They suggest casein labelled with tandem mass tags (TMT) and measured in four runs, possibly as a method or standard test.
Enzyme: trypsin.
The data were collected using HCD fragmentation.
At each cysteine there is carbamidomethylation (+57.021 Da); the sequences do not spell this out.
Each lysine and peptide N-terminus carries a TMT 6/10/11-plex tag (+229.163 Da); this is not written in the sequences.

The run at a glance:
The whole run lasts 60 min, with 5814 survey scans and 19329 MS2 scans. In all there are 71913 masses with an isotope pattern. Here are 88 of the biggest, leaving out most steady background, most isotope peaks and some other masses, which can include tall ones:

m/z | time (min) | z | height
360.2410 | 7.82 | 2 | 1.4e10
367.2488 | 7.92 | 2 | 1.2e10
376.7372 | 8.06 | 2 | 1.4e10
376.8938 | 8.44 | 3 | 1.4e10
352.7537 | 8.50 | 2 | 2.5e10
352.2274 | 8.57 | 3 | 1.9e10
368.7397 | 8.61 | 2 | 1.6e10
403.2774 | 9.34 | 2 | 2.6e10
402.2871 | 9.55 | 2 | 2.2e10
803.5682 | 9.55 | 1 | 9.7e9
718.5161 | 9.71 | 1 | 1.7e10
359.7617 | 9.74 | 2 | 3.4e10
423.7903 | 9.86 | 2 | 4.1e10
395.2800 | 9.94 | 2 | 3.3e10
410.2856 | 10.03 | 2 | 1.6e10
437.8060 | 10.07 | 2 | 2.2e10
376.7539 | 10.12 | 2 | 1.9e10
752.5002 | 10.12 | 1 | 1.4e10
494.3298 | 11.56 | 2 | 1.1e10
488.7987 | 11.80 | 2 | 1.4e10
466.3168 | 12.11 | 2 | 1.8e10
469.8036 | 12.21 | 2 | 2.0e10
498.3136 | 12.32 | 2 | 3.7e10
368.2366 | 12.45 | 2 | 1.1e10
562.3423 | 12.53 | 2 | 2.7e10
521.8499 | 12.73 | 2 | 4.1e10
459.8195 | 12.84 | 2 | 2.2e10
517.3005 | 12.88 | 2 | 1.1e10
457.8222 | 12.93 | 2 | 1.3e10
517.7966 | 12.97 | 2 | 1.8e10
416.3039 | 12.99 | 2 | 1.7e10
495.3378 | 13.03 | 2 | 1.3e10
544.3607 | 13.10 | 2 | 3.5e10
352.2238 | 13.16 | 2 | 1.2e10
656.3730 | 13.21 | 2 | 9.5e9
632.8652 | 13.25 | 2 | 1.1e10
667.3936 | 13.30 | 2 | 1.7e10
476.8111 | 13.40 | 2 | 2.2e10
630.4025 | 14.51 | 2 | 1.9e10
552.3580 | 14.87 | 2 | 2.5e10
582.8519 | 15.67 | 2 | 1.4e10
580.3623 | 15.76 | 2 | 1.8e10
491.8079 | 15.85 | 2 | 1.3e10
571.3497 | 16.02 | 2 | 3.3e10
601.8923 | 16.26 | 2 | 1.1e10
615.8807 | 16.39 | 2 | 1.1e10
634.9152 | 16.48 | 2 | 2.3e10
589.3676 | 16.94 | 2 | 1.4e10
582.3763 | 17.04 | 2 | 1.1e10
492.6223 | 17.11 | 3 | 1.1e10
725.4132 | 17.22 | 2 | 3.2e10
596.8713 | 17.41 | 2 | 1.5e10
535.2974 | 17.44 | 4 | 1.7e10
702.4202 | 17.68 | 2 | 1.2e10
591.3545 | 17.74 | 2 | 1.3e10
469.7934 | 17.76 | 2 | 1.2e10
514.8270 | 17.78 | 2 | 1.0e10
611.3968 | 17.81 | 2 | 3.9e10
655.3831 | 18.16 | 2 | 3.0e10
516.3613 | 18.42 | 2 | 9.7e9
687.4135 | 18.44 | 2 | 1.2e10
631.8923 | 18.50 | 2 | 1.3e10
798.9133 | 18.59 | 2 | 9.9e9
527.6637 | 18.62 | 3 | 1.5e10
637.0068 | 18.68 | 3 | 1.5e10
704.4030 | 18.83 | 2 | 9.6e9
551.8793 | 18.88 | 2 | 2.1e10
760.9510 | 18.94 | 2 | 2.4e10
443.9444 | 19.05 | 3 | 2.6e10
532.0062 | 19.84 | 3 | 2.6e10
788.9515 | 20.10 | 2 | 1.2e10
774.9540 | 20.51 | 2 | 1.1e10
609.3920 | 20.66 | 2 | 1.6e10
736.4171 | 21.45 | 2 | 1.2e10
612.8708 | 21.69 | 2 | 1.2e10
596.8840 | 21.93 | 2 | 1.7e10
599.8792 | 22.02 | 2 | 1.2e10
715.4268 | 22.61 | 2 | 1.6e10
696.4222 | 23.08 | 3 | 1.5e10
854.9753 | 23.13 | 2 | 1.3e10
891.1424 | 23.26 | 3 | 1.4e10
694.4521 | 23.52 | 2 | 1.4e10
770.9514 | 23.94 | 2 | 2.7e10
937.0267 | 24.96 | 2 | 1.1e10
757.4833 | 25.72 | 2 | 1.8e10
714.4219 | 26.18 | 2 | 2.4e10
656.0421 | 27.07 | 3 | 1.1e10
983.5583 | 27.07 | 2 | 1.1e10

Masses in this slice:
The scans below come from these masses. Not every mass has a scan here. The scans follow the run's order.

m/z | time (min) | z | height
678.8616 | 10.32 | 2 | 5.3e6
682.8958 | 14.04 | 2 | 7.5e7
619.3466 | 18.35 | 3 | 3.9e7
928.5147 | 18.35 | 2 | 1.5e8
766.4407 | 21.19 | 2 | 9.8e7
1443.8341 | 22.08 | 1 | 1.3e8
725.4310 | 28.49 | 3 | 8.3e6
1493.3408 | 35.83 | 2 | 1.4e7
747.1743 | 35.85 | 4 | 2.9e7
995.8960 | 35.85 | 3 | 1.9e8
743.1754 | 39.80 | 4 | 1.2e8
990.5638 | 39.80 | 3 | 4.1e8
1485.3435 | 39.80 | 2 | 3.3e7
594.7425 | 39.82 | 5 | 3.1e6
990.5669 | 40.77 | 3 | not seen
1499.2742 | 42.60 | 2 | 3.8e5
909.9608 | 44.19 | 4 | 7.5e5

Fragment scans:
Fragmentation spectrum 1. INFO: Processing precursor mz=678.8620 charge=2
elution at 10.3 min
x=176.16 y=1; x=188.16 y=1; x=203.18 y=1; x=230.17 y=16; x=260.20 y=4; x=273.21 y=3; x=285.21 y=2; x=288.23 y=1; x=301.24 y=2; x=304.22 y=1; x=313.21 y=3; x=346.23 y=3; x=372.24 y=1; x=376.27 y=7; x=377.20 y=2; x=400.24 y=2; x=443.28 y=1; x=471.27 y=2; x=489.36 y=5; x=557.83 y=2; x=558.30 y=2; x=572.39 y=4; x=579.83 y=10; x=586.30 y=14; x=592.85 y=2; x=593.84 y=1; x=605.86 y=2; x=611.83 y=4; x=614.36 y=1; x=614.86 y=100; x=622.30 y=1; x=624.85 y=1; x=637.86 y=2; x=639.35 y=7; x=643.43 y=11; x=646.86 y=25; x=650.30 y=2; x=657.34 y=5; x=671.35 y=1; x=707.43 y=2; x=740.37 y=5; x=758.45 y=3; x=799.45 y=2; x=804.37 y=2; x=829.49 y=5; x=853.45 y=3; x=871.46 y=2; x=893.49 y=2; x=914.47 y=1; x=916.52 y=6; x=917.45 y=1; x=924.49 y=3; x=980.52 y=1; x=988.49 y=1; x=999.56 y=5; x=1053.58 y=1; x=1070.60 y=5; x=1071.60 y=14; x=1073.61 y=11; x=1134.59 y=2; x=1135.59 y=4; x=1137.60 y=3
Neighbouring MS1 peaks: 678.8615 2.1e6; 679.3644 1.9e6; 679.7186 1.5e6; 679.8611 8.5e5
Sequences that fit:
#1 M[Oxidation]SADAM[Oxidation]LK - high, 90%
Explained peaks: {"p-CH4SO^2": 646.86, "tag ion": 230.17, "b4-CH4SO": 586.30, "y4-CH4SO": 643.43, "y1": 376.27, "y7-CH4SO": 916.52, "y2": 489.36, "y6-CH4SO": 829.49, "b5-CH4SO": 657.34, "y3-CH4SO": 572.39, "y5-CH4SO": 758.45, "y6": 893.49, "b2-CH4SO": 400.24, "y4": 707.43, "b4": 650.30, "b1": 377.20, "b3-CH4SO": 471.27, "b6-CH4SO": 804.37, "y7": 980.52, "b7-CH4SO": 917.45, "a4": 622.30}

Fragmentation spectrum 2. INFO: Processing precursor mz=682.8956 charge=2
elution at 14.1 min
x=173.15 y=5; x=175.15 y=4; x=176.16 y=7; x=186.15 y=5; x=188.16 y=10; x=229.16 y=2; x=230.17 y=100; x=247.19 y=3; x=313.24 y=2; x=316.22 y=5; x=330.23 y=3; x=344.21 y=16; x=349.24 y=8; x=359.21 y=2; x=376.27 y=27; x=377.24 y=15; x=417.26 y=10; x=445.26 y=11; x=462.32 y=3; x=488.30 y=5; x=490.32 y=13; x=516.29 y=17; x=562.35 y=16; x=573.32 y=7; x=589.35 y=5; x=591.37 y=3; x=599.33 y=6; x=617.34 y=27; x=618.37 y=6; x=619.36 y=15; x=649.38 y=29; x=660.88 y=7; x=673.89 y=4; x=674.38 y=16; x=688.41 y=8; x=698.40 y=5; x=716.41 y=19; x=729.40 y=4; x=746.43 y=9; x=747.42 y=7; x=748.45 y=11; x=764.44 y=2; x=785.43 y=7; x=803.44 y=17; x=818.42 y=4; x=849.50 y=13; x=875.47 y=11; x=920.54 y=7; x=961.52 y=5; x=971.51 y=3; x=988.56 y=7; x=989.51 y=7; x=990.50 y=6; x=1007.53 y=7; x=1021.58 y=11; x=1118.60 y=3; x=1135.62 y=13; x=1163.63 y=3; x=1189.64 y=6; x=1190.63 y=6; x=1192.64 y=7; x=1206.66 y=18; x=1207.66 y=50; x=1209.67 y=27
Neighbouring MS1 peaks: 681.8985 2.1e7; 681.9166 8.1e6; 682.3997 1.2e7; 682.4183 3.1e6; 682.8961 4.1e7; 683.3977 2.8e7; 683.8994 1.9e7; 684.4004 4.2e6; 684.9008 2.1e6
Sequences that fit:
#1 NTATVSWK - very high, 99%
Explained peaks: {"tag ion": 230.17, "y3": 649.38, "y1": 376.27, "b4": 617.34, "b5": 716.41, "b3": 516.29, "b6": 803.44, "y2": 562.35, "b1": 344.21, "p-NH3^2": 674.38, "y5": 849.50, "b2": 445.26, "y4": 748.45, "y7": 1021.58, "a2": 417.26, "a5": 688.41, "y6": 920.54, "b6-H2O": 785.43, "b7": 989.51, "b4-H2O": 599.33, "b5-H2O": 698.40, "a1": 316.22, "a3": 488.30, "a7": 961.52, "a4": 589.35, "p-H2O^2": 673.89, "b7-H2O": 971.51}

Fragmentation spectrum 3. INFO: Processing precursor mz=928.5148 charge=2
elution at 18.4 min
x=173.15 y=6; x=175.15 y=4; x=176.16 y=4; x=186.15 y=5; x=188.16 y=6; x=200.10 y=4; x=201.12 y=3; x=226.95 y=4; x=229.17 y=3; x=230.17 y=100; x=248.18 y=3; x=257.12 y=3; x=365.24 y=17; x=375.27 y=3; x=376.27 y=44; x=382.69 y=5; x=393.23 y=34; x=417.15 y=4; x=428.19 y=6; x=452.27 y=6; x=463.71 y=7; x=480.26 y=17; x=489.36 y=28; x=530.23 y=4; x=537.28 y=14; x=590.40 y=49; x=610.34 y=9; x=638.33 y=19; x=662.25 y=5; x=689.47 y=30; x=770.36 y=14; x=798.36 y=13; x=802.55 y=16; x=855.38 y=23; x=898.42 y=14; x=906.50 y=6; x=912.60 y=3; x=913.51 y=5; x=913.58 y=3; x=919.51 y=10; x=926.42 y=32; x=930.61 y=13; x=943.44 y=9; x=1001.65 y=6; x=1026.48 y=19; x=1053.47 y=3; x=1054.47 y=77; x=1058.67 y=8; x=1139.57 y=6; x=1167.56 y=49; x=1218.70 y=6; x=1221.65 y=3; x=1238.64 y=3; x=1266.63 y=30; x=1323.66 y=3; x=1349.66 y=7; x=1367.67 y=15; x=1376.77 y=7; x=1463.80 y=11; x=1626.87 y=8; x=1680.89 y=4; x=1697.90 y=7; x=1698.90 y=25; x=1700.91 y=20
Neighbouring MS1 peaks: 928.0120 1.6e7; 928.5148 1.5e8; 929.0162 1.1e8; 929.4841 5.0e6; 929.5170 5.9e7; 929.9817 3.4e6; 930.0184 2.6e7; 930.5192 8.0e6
Sequences that fit:
#1 YSGTCGAQLVTLK - very high, 99%
Explained peaks: {"tag ion": 230.17, "b8": 1054.47, "y3": 590.40, "b9": 1167.56, "y1": 376.27, "b1": 393.23, "b7": 926.42, "b10": 1266.63, "y4": 689.47, "y2": 489.36, "b6": 855.38, "b4": 638.33, "a8": 1026.48, "b2": 480.26, "a1": 365.24, "y5": 802.55, "b11": 1367.67, "a7": 898.42, "a5": 770.36, "b3": 537.28, "y6": 930.61, "b5": 798.36, "y12": 1463.80, "p-H2O^2": 919.51, "a4": 610.34, "y8": 1058.67, "b11-H2O": 1349.66, "y11": 1376.77, "a9": 1139.57, "y9": 1218.70, "a2": 452.27, "y7": 1001.65, "internal-CGAQ": 417.15, "internal-AQ": 200.10, "y6-H2O": 912.60, "internal-GAQ": 257.12, "internal-VT": 201.12, "y6-NH3": 913.58, "a10": 1238.64}

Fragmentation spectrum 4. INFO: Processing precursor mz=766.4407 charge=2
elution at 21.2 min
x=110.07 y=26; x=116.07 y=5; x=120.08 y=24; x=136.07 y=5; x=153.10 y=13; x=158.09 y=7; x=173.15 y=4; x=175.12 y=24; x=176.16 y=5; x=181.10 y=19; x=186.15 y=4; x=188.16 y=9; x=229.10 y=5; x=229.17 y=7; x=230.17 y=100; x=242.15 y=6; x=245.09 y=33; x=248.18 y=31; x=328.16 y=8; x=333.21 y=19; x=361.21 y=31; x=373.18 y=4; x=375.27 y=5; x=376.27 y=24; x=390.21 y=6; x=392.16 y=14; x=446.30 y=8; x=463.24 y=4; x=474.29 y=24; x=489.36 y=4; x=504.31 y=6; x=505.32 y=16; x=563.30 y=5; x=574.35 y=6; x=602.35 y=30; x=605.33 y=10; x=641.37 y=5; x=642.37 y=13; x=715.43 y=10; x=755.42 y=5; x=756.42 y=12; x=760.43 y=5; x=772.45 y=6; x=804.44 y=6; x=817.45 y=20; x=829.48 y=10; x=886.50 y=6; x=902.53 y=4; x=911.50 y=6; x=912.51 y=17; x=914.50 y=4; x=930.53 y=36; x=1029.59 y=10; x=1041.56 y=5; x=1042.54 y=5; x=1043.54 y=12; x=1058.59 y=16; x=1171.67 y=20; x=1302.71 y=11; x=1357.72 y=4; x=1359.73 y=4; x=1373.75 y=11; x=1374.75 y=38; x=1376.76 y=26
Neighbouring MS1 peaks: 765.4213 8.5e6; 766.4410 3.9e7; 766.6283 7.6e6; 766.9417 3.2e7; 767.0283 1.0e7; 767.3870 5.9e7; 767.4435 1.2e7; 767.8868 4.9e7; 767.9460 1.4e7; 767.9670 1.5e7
Sequences that fit:
#1 MLQLGGTVIGSAR - very high, 99%
Explained peaks: {"tag ion": 230.17, "b7": 930.53, "b1": 361.21, "b3": 602.35, "y1": 175.12, "b2": 474.29, "y12": 1171.67, "y9": 817.45, "a1": 333.21, "b7-H2O": 912.51, "y11": 1058.59, "b6": 829.48, "b4": 715.43, "b8": 1029.59, "a2": 446.30, "y1-NH3": 158.09, "b5": 772.45, "a3": 574.35, "y4": 390.21, "y11-NH3": 1041.56, "y8": 760.43, "y4-NH3": 373.18, "a7": 902.53}

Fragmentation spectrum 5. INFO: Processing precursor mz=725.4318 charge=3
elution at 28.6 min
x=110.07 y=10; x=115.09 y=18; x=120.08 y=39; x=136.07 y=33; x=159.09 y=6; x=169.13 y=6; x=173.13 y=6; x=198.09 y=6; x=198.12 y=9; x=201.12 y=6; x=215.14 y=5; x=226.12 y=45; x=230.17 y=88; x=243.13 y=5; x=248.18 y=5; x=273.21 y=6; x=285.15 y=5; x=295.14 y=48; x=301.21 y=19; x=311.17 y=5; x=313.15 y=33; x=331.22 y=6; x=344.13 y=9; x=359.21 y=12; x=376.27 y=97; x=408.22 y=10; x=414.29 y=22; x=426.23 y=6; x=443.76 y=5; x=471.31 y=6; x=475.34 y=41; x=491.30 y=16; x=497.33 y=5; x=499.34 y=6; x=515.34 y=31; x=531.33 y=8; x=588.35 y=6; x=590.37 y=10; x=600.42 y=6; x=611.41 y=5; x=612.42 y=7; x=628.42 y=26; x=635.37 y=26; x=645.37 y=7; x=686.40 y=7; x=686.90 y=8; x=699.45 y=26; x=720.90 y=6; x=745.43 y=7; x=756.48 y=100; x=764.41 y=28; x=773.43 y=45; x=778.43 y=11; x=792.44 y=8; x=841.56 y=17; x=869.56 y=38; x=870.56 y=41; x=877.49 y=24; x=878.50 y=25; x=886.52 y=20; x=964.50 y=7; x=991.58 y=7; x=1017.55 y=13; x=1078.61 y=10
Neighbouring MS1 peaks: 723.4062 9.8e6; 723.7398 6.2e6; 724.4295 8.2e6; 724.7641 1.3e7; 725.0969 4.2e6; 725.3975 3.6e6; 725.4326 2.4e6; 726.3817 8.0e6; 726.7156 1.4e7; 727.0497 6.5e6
Sequences that fit: unknown

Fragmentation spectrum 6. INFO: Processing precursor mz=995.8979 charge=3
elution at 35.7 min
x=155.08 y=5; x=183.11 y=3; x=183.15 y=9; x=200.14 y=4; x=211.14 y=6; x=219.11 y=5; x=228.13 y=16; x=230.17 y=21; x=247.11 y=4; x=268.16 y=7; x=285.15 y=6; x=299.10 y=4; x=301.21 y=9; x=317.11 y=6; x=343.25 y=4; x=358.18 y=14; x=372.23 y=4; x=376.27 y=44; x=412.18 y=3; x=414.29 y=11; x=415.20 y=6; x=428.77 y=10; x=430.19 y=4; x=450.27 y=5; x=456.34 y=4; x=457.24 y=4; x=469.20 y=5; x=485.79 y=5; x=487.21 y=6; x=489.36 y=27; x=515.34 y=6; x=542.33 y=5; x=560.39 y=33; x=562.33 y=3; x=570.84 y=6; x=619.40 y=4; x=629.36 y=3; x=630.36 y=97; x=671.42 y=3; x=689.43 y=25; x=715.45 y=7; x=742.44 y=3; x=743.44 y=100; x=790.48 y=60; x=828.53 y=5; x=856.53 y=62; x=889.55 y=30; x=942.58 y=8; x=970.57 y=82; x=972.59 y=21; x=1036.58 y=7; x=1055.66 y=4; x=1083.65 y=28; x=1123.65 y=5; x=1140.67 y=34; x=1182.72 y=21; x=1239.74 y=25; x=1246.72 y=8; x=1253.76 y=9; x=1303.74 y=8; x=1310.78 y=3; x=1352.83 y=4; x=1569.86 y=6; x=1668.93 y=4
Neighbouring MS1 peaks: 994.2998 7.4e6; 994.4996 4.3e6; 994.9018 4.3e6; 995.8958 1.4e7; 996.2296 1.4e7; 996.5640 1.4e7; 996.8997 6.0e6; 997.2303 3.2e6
Sequences that fit:
#1 AITDIINIGIGGSDLGPLM[Oxidation]VTEALK - very high, 98%
Explained peaks: {"b5": 743.44, "b4": 630.36, "b7": 970.57, "b6": 856.53, "y5": 790.48, "y1": 376.27, "b9": 1140.67, "y3": 560.39, "y6": 889.55, "b8": 1083.65, "y2": 489.36, "y10-CH4SO": 1239.74, "y4": 689.43, "y9-CH4SO": 1182.72, "y7-CH4SO": 972.59, "tag ion": 230.17, "internal-IN": 228.13, "internal-PLM[Oxidation]": 358.18, "b2": 414.29, "b1": 301.21, "internal-PL-CO": 183.15, "b10": 1253.76, "y9": 1246.72, "y10": 1303.74, "a7": 942.58, "a5": 715.45, "y7": 1036.58, "internal-LGP": 268.16, "b3": 515.34, "internal-GGSD": 317.11, "internal-GPLM[Oxidation]": 415.20, "internal-NIG": 285.15, "internal-PL": 211.14, "b14": 1569.86, "internal-GP": 155.08, "internal-M[Oxidation]V-CO": 219.11, "b9-NH3": 1123.65, "a6": 828.53, "y15-CH4SO": 1668.93, "y11-CH4SO": 1352.83, "a8": 1055.66, "internal-PLM[Oxidation]V": 457.24, "internal-M[Oxidation]V": 247.11, "internal-IN-CO": 200.14, "b11": 1310.78, "y4-H2O": 671.42}

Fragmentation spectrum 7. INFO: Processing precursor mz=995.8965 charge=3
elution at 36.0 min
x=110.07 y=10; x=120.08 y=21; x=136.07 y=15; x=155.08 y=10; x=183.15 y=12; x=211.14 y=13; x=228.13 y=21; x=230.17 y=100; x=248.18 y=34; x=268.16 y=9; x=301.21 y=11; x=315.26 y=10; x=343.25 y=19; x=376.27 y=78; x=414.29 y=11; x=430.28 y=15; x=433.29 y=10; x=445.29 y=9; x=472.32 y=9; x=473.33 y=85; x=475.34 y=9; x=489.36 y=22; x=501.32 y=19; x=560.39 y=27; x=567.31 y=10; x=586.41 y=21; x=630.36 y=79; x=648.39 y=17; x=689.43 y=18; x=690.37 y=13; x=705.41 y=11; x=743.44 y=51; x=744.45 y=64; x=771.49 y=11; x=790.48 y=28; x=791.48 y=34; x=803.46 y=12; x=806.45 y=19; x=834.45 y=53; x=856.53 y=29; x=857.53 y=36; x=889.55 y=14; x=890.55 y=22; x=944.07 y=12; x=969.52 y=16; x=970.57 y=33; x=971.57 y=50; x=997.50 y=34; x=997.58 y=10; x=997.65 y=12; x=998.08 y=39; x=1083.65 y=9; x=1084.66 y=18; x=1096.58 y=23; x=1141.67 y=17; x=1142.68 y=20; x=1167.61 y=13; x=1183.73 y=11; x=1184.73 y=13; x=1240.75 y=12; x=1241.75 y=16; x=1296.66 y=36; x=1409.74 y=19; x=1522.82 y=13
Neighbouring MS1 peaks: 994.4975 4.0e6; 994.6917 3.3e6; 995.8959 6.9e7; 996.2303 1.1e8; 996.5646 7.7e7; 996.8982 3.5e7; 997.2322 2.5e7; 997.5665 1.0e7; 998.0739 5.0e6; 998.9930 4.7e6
Same precursor as scan 6 and at about the same time. Shared peaks include scan 6's b7, b8, y1, y2, y3, y4, y5 and y6.
Sequences that fit:
#1 AITDIINIGIGGSDLGPLM[Oxidation]VTEALK - high, 85%
#2 AITDIINIGIGGSDLGP[Oxidation]LMVTEALK - very low, 10%
Explained peaks under the best match: {"tag ion": 230.17, "b4": 630.36, "y1": 376.27, "b5": 743.44, "b7": 970.57, "b6": 856.53, "y5": 790.48, "y3": 560.39, "y2": 489.36, "internal-GIG": 228.13, "y4": 689.43, "y6": 889.55, "b1": 301.21, "b2": 414.29, "b8": 1083.65, "internal-LGP": 268.16}

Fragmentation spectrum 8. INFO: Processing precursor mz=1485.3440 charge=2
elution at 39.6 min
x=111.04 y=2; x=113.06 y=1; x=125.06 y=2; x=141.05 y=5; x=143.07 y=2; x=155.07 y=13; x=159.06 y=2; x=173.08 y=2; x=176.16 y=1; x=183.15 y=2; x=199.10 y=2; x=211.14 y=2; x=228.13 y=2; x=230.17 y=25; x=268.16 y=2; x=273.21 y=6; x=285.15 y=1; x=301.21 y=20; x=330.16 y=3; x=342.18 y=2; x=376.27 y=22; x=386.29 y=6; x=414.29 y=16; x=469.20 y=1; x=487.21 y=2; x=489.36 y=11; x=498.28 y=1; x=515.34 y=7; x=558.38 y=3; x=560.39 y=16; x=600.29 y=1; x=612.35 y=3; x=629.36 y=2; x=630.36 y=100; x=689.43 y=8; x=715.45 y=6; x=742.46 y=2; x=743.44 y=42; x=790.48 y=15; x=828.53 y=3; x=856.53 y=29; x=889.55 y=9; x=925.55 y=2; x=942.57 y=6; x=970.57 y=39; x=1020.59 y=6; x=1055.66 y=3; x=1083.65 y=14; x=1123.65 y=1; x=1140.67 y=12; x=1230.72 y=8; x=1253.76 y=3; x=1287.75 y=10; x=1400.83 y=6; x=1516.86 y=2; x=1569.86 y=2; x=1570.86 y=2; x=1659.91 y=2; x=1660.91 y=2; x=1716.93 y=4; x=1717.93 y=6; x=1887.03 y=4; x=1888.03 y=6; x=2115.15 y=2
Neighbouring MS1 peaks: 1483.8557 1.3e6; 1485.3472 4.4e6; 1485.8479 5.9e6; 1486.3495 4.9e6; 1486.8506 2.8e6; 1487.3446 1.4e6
Compared with scan 7, the neutral mass is about 15.99 Da lighter. Recurring here: that scan's b7, b8, y1, y2, y3, y4, y5 and y6.
Sequences that fit:
#1 AITDIINIGIGGSDLGPLMVTEALK - very high, 99%
Explained peaks: {"b4": 630.36, "b5": 743.44, "b7": 970.57, "b6": 856.53, "tag ion": 230.17, "y1": 376.27, "b1": 301.21, "b2": 414.29, "y3": 560.39, "y5": 790.48, "b8": 1083.65, "b9": 1140.67, "y2": 489.36, "y10": 1287.75, "y6": 889.55, "y4": 689.43, "y9": 1230.72, "b3": 515.34, "a1": 273.21, "y7": 1020.59, "a5": 715.45, "a2": 386.29, "y15 M+1": 1717.93, "a7": 942.57, "y11": 1400.83, "y17 M+1": 1888.03, "y15": 1716.93, "y17": 1887.03, "b10": 1253.76, "a6": 828.53, "a8": 1055.66, "b4-H2O": 612.35, "internal-ITD": 330.16, "b14 M+1": 1570.86, "internal-IN": 228.13, "b14": 1569.86, "internal-PL": 211.14, "internal-LGP": 268.16, "internal-PLM": 342.18, "y14 M+1": 1660.91, "y14": 1659.91, "internal-PL-CO": 183.15, "internal-NIG": 285.15, "b9-NH3": 1123.65}

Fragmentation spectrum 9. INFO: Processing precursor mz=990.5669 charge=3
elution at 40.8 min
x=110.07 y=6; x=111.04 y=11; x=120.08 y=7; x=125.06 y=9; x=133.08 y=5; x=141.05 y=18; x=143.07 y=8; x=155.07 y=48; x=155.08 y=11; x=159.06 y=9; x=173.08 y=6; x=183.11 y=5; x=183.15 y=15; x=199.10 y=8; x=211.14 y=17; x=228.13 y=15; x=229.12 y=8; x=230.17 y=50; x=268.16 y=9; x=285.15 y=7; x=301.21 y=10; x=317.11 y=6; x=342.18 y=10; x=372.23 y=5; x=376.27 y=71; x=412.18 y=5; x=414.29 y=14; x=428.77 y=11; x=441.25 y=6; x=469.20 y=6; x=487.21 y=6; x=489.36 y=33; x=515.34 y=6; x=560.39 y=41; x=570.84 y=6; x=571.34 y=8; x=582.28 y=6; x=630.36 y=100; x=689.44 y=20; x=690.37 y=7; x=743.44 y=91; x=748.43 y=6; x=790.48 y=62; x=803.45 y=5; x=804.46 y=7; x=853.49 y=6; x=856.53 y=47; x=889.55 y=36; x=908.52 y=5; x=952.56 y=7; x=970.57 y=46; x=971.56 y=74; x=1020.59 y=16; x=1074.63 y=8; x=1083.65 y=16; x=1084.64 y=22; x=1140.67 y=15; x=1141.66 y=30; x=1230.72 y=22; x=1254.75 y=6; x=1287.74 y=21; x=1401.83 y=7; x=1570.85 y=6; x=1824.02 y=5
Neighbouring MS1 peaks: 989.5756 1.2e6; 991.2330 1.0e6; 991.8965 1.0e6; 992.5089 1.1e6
Same neutral mass as scan 8, in a different charge state. Recurring here: that scan's y2, y3, y4, y5, y6, y7, y9 and y10.
Sequences that fit:
#1 AITDIINIGIGGSDLGPLMVTEALK - very high, 99%
Explained peaks: {"b4": 630.36, "b5": 743.44, "y1": 376.27, "y5": 790.48, "tag ion": 230.17, "b6": 856.53, "b7": 970.57, "y3": 560.39, "y6": 889.55, "y2": 489.36, "y9": 1230.72, "y10": 1287.74, "y4": 689.44, "internal-PL": 211.14, "b8": 1083.65, "y7": 1020.59, "internal-IN": 228.13, "internal-PL-CO": 183.15, "b9": 1140.67, "b2": 414.29, "internal-GP": 155.08, "b1": 301.21, "internal-PLM": 342.18, "internal-LGP": 268.16, "internal-DI": 229.12, "internal-NIG": 285.15, "b7-H2O": 952.56, "b3": 515.34, "internal-PLMV": 441.25, "internal-GGSD": 317.11}

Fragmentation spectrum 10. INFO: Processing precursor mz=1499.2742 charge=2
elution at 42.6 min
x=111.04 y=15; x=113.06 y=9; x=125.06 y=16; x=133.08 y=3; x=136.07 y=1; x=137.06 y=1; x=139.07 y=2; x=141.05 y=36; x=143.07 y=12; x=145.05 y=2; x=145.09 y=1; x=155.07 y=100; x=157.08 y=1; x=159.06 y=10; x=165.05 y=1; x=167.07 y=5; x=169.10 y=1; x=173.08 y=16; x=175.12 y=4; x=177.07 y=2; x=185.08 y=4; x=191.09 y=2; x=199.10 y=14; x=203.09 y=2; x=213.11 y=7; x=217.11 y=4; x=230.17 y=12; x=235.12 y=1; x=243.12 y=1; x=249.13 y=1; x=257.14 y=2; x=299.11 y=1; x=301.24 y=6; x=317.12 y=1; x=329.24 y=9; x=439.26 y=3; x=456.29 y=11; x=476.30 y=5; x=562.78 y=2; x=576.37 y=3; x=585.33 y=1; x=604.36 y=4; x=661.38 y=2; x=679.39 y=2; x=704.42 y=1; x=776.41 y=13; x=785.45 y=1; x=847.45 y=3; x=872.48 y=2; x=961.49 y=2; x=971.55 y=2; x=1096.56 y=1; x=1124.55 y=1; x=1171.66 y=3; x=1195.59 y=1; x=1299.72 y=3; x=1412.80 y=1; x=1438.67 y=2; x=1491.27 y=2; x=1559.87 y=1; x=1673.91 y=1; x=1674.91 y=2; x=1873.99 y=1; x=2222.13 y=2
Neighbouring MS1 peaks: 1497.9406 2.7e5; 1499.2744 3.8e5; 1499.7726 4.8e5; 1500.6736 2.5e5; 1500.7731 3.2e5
Sequences that fit:
#1 VFQGN[Deamidated]ANYAENFIQSIVSTVEPALR - very high, 99%
Explained peaks: {"b5": 776.41, "tag ion": 230.17, "y4": 456.29, "b1": 329.24, "a1": 301.24, "b2": 476.30, "b3": 604.36, "y1": 175.12, "b6": 847.45, "y11": 1171.66, "a3": 576.37, "y4-NH3": 439.26, "y12": 1299.72, "y8": 872.48, "b4": 661.38, "b7": 961.49, "y15 M+1": 1674.91, "b11": 1438.67, "y9": 971.55, "y20": 2222.13, "b8": 1124.55, "y7": 785.45, "y14": 1559.87, "y13": 1412.80, "b9": 1195.59, "a8": 1096.56, "y17": 1873.99, "y5": 585.33, "Y immonium": 136.07, "y15": 1673.91}

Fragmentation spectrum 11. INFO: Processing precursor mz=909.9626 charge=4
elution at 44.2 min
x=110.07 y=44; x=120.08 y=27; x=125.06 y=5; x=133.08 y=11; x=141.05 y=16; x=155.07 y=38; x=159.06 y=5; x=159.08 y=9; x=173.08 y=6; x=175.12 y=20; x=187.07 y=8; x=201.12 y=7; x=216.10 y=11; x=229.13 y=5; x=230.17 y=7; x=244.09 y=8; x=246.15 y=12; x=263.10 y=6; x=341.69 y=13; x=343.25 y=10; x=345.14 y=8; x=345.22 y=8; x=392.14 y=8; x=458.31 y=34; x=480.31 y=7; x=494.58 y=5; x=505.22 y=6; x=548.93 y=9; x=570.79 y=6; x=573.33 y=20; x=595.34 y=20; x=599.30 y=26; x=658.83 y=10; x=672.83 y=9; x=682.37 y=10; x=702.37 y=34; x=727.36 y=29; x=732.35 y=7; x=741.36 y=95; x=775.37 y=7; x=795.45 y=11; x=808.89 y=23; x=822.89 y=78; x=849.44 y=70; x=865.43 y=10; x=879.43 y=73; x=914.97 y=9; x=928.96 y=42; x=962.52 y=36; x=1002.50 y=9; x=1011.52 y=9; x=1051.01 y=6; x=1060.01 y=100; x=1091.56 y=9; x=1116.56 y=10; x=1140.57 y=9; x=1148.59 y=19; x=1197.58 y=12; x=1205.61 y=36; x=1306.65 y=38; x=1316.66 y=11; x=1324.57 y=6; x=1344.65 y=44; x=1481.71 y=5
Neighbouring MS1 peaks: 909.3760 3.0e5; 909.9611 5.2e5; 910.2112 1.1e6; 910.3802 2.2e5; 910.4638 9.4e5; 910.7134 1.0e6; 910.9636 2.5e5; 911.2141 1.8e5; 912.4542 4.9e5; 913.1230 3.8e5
Sequences that fit:
#1 LHDSISEEGFHYLVFDLVTGGELFEDIVAR - very high, 99%
Explained peaks: {"b16^2": 1060.01, "b11^2": 741.36, "b12^2": 822.89, "b13^2": 879.43, "y7": 849.44, "b10": 1344.65, "H immonium": 110.07, "b14^2": 928.96, "y12": 1306.65, "y8": 962.52, "y11": 1205.61, "y4": 458.31, "y6": 702.37, "F immonium": 120.08, "b9^2": 599.30, "y5": 573.33, "b3": 595.34, "y1": 175.12, "y10": 1148.59, "b4^2": 341.69, "b9": 1197.58, "y2": 246.15, "internal-TGG": 216.10, "b5": 795.45, "a10": 1316.66, "b4": 682.37, "b1": 343.25, "b17^2": 1116.56, "b10^2": 672.83, "b15^2": 1002.50, "b7": 1011.52, "b8": 1140.57, "internal-TG": 159.08, "y9": 1091.56, "b12^3": 548.93, "internal-FED": 392.14, "internal-GGE": 244.09, "y3": 345.22, "internal-TGGE": 345.14, "internal-EG": 187.07, "b11-H2O^2": 732.35, "tag ion": 230.17, "b2": 480.31, "internal-SI": 201.12, "b8^2": 570.79, "internal-LFED": 505.22, "internal-FD": 263.10, "b16-H2O^2": 1051.01, "b11^3": 494.58, "b11": 1481.71, "y2-NH3": 229.13}

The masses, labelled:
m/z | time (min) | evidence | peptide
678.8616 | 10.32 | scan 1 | M[Oxidation]SADAM[Oxidation]LK
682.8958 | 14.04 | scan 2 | NTATVSWK
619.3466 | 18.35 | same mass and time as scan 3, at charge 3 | YSGTCGAQLVTLK
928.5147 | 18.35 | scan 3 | YSGTCGAQLVTLK
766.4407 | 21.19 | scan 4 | MLQLGGTVIGSAR
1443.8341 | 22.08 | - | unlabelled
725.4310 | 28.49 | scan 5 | unlabelled
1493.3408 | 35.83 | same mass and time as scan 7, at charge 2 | AITDIINIGIGGSDLGPLM[Oxidation]VTEALK (site uncertain)
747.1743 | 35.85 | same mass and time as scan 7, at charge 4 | AITDIINIGIGGSDLGPLM[Oxidation]VTEALK (site uncertain)
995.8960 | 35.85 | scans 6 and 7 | AITDIINIGIGGSDLGPLM[Oxidation]VTEALK
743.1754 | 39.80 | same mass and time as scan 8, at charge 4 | AITDIINIGIGGSDLGPLMVTEALK
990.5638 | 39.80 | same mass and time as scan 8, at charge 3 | AITDIINIGIGGSDLGPLMVTEALK
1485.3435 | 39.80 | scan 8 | AITDIINIGIGGSDLGPLMVTEALK
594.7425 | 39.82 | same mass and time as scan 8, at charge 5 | AITDIINIGIGGSDLGPLMVTEALK
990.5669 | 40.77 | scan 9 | AITDIINIGIGGSDLGPLMVTEALK
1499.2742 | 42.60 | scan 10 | VFQGN[Deamidated]ANYAENFIQSIVSTVEPALR
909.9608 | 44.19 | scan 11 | LHDSISEEGFHYLVFDLVTGGELFEDIVAR